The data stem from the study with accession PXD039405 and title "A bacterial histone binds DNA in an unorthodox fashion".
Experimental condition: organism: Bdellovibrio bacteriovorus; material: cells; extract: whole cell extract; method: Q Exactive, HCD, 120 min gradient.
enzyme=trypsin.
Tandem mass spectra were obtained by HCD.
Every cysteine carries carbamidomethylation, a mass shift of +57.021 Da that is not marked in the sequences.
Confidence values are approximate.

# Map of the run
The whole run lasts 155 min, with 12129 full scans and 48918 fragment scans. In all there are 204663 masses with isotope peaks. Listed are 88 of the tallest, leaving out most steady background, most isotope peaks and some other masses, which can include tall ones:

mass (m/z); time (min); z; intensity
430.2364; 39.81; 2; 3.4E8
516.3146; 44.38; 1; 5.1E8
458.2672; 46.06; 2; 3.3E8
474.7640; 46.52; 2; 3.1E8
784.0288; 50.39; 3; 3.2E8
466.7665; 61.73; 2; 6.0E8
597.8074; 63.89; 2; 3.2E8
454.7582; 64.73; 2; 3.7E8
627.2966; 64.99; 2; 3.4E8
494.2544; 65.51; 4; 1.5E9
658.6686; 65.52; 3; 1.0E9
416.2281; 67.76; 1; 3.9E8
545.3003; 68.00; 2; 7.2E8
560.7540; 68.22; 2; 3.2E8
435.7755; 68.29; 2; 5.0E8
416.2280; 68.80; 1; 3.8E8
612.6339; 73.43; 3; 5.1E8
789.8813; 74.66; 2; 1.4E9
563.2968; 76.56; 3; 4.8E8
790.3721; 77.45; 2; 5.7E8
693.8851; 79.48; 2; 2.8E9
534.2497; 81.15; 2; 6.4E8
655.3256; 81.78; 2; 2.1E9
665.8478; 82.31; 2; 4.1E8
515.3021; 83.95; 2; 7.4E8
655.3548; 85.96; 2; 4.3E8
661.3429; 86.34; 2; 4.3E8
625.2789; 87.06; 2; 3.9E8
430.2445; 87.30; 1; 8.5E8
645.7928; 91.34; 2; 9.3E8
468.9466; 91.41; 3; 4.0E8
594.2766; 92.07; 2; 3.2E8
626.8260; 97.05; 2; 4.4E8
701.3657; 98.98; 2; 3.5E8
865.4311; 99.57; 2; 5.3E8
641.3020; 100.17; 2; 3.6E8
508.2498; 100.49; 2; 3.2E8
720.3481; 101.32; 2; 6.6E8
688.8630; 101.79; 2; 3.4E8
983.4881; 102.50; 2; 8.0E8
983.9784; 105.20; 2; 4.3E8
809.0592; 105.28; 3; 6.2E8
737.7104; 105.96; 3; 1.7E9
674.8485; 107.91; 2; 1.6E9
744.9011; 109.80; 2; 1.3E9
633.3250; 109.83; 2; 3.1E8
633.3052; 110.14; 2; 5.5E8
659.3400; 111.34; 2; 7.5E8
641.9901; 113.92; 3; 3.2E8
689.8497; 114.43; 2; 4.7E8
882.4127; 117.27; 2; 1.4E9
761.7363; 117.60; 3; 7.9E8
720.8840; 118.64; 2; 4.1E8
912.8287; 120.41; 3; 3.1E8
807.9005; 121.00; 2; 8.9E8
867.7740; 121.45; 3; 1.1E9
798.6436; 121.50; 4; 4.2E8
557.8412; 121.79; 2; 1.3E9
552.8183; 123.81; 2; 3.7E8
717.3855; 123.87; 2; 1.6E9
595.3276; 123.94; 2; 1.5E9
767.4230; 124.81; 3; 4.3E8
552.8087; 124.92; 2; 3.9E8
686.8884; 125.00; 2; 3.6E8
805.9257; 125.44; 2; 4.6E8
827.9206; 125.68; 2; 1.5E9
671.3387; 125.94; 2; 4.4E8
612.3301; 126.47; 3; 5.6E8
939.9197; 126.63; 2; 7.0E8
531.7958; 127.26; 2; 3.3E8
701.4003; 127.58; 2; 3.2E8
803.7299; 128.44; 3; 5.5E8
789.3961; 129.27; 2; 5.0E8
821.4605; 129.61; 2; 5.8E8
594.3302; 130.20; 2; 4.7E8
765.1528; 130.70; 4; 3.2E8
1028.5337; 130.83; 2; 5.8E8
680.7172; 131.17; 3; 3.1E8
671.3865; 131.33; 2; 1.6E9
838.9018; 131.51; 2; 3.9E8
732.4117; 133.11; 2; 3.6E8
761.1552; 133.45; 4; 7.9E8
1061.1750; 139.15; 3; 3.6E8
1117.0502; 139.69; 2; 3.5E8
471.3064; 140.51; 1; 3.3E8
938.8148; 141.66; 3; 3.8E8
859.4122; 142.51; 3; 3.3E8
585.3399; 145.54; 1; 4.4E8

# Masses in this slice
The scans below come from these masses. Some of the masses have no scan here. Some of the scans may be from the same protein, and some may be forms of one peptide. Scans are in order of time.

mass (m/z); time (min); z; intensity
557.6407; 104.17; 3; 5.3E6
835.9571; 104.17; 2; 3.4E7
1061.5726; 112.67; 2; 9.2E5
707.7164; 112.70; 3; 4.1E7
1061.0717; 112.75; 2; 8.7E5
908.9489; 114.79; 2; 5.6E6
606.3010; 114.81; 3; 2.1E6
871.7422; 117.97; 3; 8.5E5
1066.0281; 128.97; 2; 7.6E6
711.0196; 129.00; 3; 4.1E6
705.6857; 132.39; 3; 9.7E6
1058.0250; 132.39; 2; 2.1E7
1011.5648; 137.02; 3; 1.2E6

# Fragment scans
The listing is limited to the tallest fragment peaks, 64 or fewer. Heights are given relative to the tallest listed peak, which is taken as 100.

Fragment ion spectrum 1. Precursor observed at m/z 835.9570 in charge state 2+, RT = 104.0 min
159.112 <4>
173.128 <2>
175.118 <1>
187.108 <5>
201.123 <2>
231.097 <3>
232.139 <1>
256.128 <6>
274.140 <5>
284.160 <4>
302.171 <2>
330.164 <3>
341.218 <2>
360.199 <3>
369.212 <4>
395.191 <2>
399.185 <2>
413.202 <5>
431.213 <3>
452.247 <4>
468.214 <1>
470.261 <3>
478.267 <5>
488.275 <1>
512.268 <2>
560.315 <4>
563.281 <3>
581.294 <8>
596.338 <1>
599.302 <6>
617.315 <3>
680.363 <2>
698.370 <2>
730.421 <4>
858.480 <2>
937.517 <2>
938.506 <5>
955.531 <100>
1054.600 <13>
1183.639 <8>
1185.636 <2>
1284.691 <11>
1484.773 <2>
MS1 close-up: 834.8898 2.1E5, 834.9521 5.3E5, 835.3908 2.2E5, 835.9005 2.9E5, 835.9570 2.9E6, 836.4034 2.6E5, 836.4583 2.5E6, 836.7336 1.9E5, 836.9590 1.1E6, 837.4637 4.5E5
Best candidate: SVSLTEVPQGLTVQGR - confident, 99%
Source protein: Cell wall surface anchor family protein (Bd2872, Q6MJA9)
Peak assignments: a2 159.112; int. SL-CO 173.128; y1 175.118; b2 187.108; int. SL 201.123; int. TE 231.097; y2 232.139; b3-H2O 256.128; b3 274.140; int. SLT-H2O 284.160; int. SLT 302.171; int. TEV 330.164; y3 360.199; b4-H2O 369.212; int. SLTE 431.213; b5-H2O 470.261; y9^2 478.267; b5 488.275; y5 560.315; int. PQGLTV 596.338; b6-H2O 599.302; b6 617.315; b7-H2O 698.370; y7 730.421; y8 858.480; y9-H2O 937.517; y9-NH3 938.506; y9 955.531; y10 1054.600; y11 1183.639; y12 1284.691

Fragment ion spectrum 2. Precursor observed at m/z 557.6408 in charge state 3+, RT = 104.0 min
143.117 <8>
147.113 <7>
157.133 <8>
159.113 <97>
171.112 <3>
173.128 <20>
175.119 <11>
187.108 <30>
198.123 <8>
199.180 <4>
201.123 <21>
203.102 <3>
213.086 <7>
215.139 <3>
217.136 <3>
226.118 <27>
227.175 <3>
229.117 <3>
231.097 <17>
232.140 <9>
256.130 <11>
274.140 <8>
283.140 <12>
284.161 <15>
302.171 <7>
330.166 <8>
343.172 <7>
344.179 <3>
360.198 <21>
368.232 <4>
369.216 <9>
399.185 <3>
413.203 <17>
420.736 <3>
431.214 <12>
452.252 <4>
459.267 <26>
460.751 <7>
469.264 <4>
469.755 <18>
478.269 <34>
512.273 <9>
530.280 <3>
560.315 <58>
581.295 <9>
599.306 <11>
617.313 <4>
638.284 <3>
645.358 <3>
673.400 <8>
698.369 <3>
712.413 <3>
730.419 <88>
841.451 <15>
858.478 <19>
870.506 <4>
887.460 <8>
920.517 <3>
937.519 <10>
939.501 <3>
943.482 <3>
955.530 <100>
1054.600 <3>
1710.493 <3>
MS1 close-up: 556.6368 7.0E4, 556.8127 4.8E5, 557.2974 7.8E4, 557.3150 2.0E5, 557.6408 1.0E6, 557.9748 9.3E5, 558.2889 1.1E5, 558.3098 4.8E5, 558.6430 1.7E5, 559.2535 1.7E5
The same neutral mass as scan 1, at another charge and at about the same time. Shared peaks include scan 1's y2, y3, y5, y7, y8, y9, y9^2 and y10.
Best candidate: SVSLTEVPQGLTVQGR - confident, 99%
Source protein: Cell wall surface anchor family protein (Bd2872, Q6MJA9)
Peak assignments: int. GL-CO 143.117; a2 159.113; int. GL 171.112; int. SL-CO 173.128; y1 175.119; b2 187.108; int. PQ-CO 198.123; int. SL 201.123; int. TE-CO 203.102; int. TE-H2O 213.086; int. LT 215.139; int. PQ 226.118; int. EV 229.117; int. TE 231.097; y2 232.140; b3-H2O 256.130; b3 274.140; int. PQG 283.140; int. SLT-H2O 284.161; int. SLT 302.171; int. TEV 330.166; y3-NH3 343.172; int. LTE 344.179; y3 360.198; b4-H2O 369.216; y8-H2O^2 420.736; int. SLTE 431.214; y4 459.267; y9-H2O^2 469.264; y9-NH3^2 469.755; y9^2 478.269; y5 560.315; b6-H2O 599.306; b6 617.313; y6 673.400; b7-H2O 698.369; y7-H2O 712.413; y7 730.419; y8-NH3 841.451; y8 858.478; y9-H2O 937.519; y9 955.530; y10 1054.600

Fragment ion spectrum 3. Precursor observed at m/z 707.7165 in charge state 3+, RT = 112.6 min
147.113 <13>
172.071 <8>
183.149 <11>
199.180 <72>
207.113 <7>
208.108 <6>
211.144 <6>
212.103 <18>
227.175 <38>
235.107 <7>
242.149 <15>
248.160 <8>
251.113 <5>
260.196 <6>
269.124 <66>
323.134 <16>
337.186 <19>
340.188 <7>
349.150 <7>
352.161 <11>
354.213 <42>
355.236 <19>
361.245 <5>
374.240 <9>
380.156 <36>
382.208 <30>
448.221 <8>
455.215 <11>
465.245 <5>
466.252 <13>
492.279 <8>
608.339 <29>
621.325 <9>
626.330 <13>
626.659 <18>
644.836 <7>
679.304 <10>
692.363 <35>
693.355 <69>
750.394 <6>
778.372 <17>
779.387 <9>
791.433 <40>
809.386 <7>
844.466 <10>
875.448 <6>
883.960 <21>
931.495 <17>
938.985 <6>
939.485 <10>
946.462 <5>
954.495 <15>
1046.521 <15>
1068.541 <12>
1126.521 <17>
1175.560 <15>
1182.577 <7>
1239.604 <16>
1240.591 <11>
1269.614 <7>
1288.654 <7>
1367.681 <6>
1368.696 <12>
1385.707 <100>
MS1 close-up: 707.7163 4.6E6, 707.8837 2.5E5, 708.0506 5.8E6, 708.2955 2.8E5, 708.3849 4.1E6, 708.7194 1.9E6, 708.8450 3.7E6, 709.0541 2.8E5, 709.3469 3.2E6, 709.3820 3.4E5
Best candidate: IIQPNGLPLEDSHVSFNIK - confident, 99%
Source protein: Cell wall surface anchor family protein (Bd2872, Q6MJA9)
Peak assignments: y1 147.113; int. NG 172.071; int. LP-CO 183.149; a2 199.180; int. SF-CO 207.113; int. LP 211.144; int. PN 212.103; b2 227.175; int. SF 235.107; int. IQ 242.149; y2 260.196; int. PNG 269.124; int. PLE 340.188; int. SFN 349.150; y6^2 354.213; b3 355.236; y3 374.240; int. PNGL 382.208; int. VSFN 448.221; int. PLED 455.215; y8^2 466.252; y5 608.339; y11^2 644.836; int. PLEDSH 679.304; y12^2 693.355; y7 844.466; y16-NH3^2 875.448; y16^2 883.960; y8 931.495; y17-H2O^2 938.985; y17-H2O^2 iso1 939.485; y9 1046.521; y10 1175.560; y11 1288.654; y12-H2O 1367.681; y12 1385.707

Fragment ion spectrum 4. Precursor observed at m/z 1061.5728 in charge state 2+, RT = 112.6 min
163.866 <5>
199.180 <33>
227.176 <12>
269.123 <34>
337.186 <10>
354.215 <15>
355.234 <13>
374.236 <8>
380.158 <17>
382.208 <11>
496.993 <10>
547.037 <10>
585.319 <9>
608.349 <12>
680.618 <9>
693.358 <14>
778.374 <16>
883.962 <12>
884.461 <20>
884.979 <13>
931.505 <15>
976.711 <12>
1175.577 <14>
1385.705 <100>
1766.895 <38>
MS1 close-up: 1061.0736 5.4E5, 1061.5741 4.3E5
Best candidate: IIQPNGLPLEDSHVSFNIK selected as M+1 - probable, 90%
Source protein: Cell wall surface anchor family protein (Bd2872, Q6MJA9)
Peak assignments: a2 199.180; b2 227.176; int. PNG 269.123; b3 355.234; y3 374.236; int. PNGL 382.208; y5 608.349; y12^2 693.358; y16^2 883.962; y16^2 iso1 884.461; y8 931.505; y10 1175.577; y12 1385.705; y16 1766.895

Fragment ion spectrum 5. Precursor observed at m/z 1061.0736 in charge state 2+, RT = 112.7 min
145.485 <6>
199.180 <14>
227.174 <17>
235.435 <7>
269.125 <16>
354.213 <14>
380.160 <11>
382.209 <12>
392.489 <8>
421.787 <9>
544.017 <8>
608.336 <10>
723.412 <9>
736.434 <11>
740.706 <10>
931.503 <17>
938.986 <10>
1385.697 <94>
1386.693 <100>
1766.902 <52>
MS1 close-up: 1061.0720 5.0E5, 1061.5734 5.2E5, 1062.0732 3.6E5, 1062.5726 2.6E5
The same neutral mass as scan 3, in a different charge state and at about the same time. Shared peaks include scan 3's b2, y5, y8 and y12.
Best candidate: IIQPNGLPLEDSHVSFNIK - probable, 90%
Source protein: Cell wall surface anchor family protein (Bd2872, Q6MJA9)
Peak assignments: a2 199.180; b2 227.174; int. PNG 269.125; int. PNGL 382.209; y5 608.336; b7 736.434; y8 931.503; y17-H2O^2 938.986; y12 1385.697; y12 iso1 1386.693; y16 1766.902

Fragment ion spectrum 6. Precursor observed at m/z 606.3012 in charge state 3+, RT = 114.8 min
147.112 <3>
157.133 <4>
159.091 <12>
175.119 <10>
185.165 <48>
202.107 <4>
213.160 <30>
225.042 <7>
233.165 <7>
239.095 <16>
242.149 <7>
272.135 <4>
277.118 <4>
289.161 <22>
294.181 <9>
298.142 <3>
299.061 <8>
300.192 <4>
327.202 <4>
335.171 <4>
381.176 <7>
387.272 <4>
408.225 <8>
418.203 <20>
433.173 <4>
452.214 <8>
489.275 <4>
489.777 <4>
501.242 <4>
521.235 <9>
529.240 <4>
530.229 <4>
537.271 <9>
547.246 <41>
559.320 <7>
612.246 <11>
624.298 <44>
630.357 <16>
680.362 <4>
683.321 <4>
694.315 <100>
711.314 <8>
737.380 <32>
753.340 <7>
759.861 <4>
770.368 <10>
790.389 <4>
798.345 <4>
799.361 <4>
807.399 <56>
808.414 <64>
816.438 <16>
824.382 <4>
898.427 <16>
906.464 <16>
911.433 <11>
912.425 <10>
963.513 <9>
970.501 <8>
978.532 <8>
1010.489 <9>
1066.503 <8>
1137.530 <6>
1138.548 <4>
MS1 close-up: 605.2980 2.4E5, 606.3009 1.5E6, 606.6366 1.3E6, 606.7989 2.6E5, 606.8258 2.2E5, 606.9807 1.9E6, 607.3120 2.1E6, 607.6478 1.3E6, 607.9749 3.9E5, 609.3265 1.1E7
Best candidate: VLSPGPEACVLFEENR - confident, 99%
Source protein: Cell wall surface anchor family protein (Bd2872, Q6MJA9)
Peak assignments: y1 175.119; a2 185.165; b2 213.160; y2-NH3 272.135; int. FE 277.118; y2 289.161; b3 300.192; int. PGPE 381.176; y3 418.203; int. PGPEA 452.214; y4-H2O 529.240; y4 547.246; int. PGPEAC 612.246; b7 680.362; y5 694.315; y6 807.399; y7 906.464; b9 911.433; b10 1010.489; y8 1066.503; y9 1137.530
Likely co-fragmented peptide: IVNAADDAAGLAISENFK, charge 3, m/z 606.98; its peaks: y1 147.112; y2 294.181; b3 327.202; y3 408.225; y5 624.298; y6 737.380; b8 770.368; y7 808.414; b10 898.427

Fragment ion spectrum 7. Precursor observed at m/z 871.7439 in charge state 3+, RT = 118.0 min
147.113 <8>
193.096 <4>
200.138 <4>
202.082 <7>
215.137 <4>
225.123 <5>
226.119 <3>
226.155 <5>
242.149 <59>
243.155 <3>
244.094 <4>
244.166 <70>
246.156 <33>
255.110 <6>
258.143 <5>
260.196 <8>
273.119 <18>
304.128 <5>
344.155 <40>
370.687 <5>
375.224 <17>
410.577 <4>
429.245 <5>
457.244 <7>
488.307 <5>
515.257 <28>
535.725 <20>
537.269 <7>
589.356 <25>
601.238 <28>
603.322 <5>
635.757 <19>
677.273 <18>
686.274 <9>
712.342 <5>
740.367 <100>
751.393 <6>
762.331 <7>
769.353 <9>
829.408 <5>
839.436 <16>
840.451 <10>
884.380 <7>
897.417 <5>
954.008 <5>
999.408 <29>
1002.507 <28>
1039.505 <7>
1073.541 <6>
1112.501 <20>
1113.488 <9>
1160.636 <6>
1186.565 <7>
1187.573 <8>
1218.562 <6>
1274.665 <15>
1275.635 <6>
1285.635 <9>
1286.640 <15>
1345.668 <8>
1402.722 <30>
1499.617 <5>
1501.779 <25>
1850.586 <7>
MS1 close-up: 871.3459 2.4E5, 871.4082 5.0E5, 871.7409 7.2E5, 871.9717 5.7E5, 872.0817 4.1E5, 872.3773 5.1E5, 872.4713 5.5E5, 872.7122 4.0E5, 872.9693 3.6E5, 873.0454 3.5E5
Best candidate: NSAAIN(+0.98)GLSSCAAGYTAYVPQPGDAR selected as M+1 - probable, 85%
Source protein: Cell wall surface anchor family protein (Bd2872, Q6MJA9)
Peak assignments: b2 202.082; int. GDA 244.094; y2 246.156; b3-H2O 255.110; int. GLS 258.143; b3 273.119; b4 344.155; y7^2 370.687; a5 429.245; b5 457.244; y5 515.257; y10^2 537.269; y7 740.367; b9 829.408; y8 839.436; y9 1002.507; y10 1073.541

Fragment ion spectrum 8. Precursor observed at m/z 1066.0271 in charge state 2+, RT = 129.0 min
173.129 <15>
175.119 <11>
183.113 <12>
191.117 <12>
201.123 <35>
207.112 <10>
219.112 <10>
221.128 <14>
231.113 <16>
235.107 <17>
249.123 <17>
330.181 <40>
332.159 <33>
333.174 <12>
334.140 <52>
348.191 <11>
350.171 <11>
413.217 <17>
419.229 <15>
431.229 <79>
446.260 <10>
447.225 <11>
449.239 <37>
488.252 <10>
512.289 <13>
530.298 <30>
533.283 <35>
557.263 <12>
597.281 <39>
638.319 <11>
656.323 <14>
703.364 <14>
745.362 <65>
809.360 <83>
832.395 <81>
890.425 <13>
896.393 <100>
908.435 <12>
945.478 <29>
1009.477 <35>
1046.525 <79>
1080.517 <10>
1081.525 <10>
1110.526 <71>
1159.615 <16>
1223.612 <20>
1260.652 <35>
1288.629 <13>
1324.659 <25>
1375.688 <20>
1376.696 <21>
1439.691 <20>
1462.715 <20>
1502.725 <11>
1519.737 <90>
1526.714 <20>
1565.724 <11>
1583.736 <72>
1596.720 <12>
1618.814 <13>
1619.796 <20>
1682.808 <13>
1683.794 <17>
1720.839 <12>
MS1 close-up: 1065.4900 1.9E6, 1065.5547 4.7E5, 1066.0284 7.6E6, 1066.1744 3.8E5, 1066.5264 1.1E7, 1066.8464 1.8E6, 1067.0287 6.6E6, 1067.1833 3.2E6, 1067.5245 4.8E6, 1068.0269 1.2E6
Best candidate: VTFTVGSDTITLSPDFQM(+15.99)R - confident, 99%
Source protein: Cell wall surface anchor family protein (Bd2872, Q6MJA9)
Peak assignments: a2 173.129; y1 175.119; b2-H2O 183.113; b2 201.123; int. TF-CO 221.128; int. TF-H2O 231.113; int. TF 249.123; b3-H2O 330.181; int. TFT-H2O 332.159; b3 348.191; int. TFT 350.171; b4-H2O 431.229; b4 449.239; b5-H2O 530.298; y4-CH4SO 533.283; y4 597.281; y6-CH4SO 745.362; y6 809.360; y7-CH4SO 832.395; b9-H2O 890.425; y7 896.393; b9 908.435; y8-CH4SO 945.478; y8 1009.477; y9-CH4SO 1046.525; y9 1110.526; y10-CH4SO 1159.615; y10 1223.612; y11-CH4SO 1260.652; y11 1324.659; y12-CH4SO 1375.688; y12-CH4SO iso1 1376.696; y12 1439.691; y13-CH4SO 1462.715; y14-CH4SO 1519.737; y13 1526.714; y14-H2O 1565.724; y14 1583.736; y15-CH4SO 1618.814; y15 1682.808

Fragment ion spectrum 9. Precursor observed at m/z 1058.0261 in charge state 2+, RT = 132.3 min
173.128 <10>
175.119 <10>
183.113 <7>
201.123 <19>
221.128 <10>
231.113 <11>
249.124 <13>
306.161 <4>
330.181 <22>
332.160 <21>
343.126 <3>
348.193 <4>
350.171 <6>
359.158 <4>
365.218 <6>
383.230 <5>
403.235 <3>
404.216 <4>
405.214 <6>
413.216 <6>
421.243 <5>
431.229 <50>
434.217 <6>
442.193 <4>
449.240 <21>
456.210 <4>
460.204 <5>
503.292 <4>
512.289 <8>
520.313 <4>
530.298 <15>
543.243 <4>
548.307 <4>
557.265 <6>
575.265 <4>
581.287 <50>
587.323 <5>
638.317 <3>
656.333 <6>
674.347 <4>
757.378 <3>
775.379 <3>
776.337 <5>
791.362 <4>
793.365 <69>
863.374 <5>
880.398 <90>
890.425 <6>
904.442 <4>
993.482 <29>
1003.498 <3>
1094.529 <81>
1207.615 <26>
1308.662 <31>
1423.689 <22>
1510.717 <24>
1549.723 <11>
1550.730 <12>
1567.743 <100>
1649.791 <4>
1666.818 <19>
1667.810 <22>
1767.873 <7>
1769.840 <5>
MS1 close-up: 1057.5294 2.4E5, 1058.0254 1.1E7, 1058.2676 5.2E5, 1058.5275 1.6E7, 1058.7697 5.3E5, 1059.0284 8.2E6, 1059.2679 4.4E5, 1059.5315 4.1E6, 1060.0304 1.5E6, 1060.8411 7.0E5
Relative to scan 8, this peptide measures about 16.00 Da lighter. Recurring here: scan 8's b2, b3, b4 and y1. Shifted by that mass: scan 8's y4 to 581.287, y6 to 793.365, y7 to 880.398, y8 to 993.482, y9 to 1094.529.
Best candidate: VTFTVGSDTITLSPDFQMR - confident, 99%
Source protein: Cell wall surface anchor family protein (Bd2872, Q6MJA9)
Peak assignments: a2 173.128; y1 175.119; b2-H2O 183.113; b2 201.123; int. TF-CO 221.128; int. TF-H2O 231.113; int. TF 249.124; y2 306.161; b3-H2O 330.181; int. TFT-H2O 332.160; b3 348.193; int. TFT 350.171; int. VGSD 359.158; int. FTVG 405.214; a4 421.243; b4-H2O 431.229; y3 434.217; b4 449.240; a5 520.313; b5-H2O 530.298; b5 548.307; y4 581.287; b6-H2O 587.323; b7-H2O 674.347; y6-NH3 776.337; y6 793.365; y7-NH3 863.374; y7 880.398; b9-H2O 890.425; y8 993.482; y9 1094.529; y10 1207.615; y11 1308.662; y12 1423.689; y13 1510.717; y14-H2O 1549.723; y14-H2O iso1 1550.730; y14 1567.743; y15-NH3 1649.791; y15 1666.818; y15 iso1 1667.810; y16 1767.873

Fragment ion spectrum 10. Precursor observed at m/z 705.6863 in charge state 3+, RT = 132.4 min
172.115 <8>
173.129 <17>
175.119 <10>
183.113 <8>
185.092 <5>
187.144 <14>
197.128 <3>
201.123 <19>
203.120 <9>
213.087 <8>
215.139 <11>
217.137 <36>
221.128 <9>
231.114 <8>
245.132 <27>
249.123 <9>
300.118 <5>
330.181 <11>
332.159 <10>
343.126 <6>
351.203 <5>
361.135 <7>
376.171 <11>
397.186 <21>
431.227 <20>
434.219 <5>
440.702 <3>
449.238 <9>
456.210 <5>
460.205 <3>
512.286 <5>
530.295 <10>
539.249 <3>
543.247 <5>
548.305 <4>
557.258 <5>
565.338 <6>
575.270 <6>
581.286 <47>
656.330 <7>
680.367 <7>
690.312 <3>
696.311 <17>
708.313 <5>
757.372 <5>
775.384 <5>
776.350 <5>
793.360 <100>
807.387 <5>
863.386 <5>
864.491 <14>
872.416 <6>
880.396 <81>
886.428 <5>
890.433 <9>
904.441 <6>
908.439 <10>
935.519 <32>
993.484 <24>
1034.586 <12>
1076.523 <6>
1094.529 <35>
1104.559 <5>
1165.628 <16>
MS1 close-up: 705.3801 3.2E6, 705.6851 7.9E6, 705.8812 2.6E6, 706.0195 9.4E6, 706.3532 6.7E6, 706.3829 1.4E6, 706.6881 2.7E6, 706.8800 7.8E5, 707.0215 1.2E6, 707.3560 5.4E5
Same neutral mass as scan 9, at another charge and at about the same time. Shared peaks include scan 9's b5, y1, y3, y4, y6, y7, y8 and y9.
Best candidate: VTFTVGSDTITLSPDFQMR - confident, 99%
Source protein: Cell wall surface anchor family protein (Bd2872, Q6MJA9)
Peak assignments: a2 173.129; y1 175.119; b2-H2O 183.113; int. SP 185.092; int. TI-CO 187.144; int. TI-H2O 197.128; b2 201.123; int. PD 213.087; int. TI 215.139; int. TF-CO 221.128; int. TF-H2O 231.114; int. TF 249.123; int. SPD 300.118; b3-H2O 330.181; int. GSDT 361.135; y6^2 397.186; b4-H2O 431.227; y3 434.219; y7^2 440.702; b4 449.238; b5-H2O 530.295; b5 548.305; y4 581.286; y5 696.311; y6 793.360; b8 807.387; y7 880.396; b9 908.439; y8 993.484; y9-H2O 1076.523; y9 1094.529; b11-H2O 1104.559

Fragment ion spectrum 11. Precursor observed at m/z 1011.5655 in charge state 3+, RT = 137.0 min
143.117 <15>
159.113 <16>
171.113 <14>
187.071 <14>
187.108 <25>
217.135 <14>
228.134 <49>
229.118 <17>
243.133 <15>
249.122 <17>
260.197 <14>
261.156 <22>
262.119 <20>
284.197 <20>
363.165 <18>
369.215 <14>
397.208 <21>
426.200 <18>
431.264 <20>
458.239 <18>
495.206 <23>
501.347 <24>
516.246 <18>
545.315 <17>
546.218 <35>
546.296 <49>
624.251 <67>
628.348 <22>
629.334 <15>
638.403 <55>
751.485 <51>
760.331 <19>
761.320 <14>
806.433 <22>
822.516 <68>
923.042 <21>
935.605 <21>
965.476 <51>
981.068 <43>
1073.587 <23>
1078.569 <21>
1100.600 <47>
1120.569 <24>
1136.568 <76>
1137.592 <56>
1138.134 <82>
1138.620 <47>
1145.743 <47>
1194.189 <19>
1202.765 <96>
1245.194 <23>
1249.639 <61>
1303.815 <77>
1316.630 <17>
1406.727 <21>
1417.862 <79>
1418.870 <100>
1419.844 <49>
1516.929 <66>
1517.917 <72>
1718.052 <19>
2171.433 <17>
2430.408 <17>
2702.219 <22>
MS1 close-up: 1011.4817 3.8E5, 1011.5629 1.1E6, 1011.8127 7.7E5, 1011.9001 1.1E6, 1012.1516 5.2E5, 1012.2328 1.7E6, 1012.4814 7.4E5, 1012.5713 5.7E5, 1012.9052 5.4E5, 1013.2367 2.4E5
Best candidate: GIINFTLGAGEN(+0.98)GATVVNTGPLLAIHQILK - probable, 90%
Source protein: Cell wall surface anchor family protein (Bd2872, Q6MJA9)
Peak assignments: a2 143.117; b2 171.113; y2 260.197; b3 284.197; int. NFT 363.165; int. TGPL 369.215; y4 501.347; b5 545.315; b6-H2O 628.348; b6-NH3 629.334; y5 638.403; y6 751.485; y7 822.516; y18^2 923.042; y8 935.605; y21^2 1073.587; y22-NH3^2 1100.600; y10 1145.743; y24^2 1194.189; y11 1202.765; y12 1303.815; b14 1316.630; y13 1417.862; y13 iso1 1418.870; y14 1516.929

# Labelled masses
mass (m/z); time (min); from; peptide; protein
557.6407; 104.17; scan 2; SVSLTEVPQGLTVQGR; Cell wall surface anchor family protein (Q6MJA9)
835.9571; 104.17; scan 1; SVSLTEVPQGLTVQGR; Cell wall surface anchor family protein (Q6MJA9)
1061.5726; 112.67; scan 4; IIQPNGLPLEDSHVSFNIK selected as M+1; Cell wall surface anchor family protein (Q6MJA9)
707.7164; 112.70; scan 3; IIQPNGLPLEDSHVSFNIK; Cell wall surface anchor family protein (Q6MJA9)
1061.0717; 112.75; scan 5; IIQPNGLPLEDSHVSFNIK; Cell wall surface anchor family protein (Q6MJA9)
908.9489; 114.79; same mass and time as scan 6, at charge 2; VLSPGPEACVLFEENR; Cell wall surface anchor family protein (Q6MJA9)
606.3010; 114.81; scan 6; VLSPGPEACVLFEENR; Cell wall surface anchor family protein (Q6MJA9)
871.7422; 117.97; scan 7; NSAAIN(+0.98)GLSSCAAGYTAYVPQPGDAR selected as M+1; Cell wall surface anchor family protein (Q6MJA9)
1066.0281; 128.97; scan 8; VTFTVGSDTITLSPDFQM(+15.99)R; Cell wall surface anchor family protein (Q6MJA9)
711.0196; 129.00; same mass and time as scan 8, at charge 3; VTFTVGSDTITLSPDFQM(+15.99)R; Cell wall surface anchor family protein (Q6MJA9)
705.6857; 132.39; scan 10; VTFTVGSDTITLSPDFQMR; Cell wall surface anchor family protein (Q6MJA9)
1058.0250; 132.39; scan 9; VTFTVGSDTITLSPDFQMR; Cell wall surface anchor family protein (Q6MJA9)
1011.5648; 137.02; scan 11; GIINFTLGAGEN(+0.98)GATVVNTGPLLAIHQILK; Cell wall surface anchor family protein (Q6MJA9)

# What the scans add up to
- Scans 1, 2, 3, 4, 5, 6, 7, 8, 9, 10 and 11: 6 peptides of Cell wall surface anchor family protein (Bd2872, Q6MJA9). These scans cover residues 24-74, 83-138 and 142-160 of its 626 residues.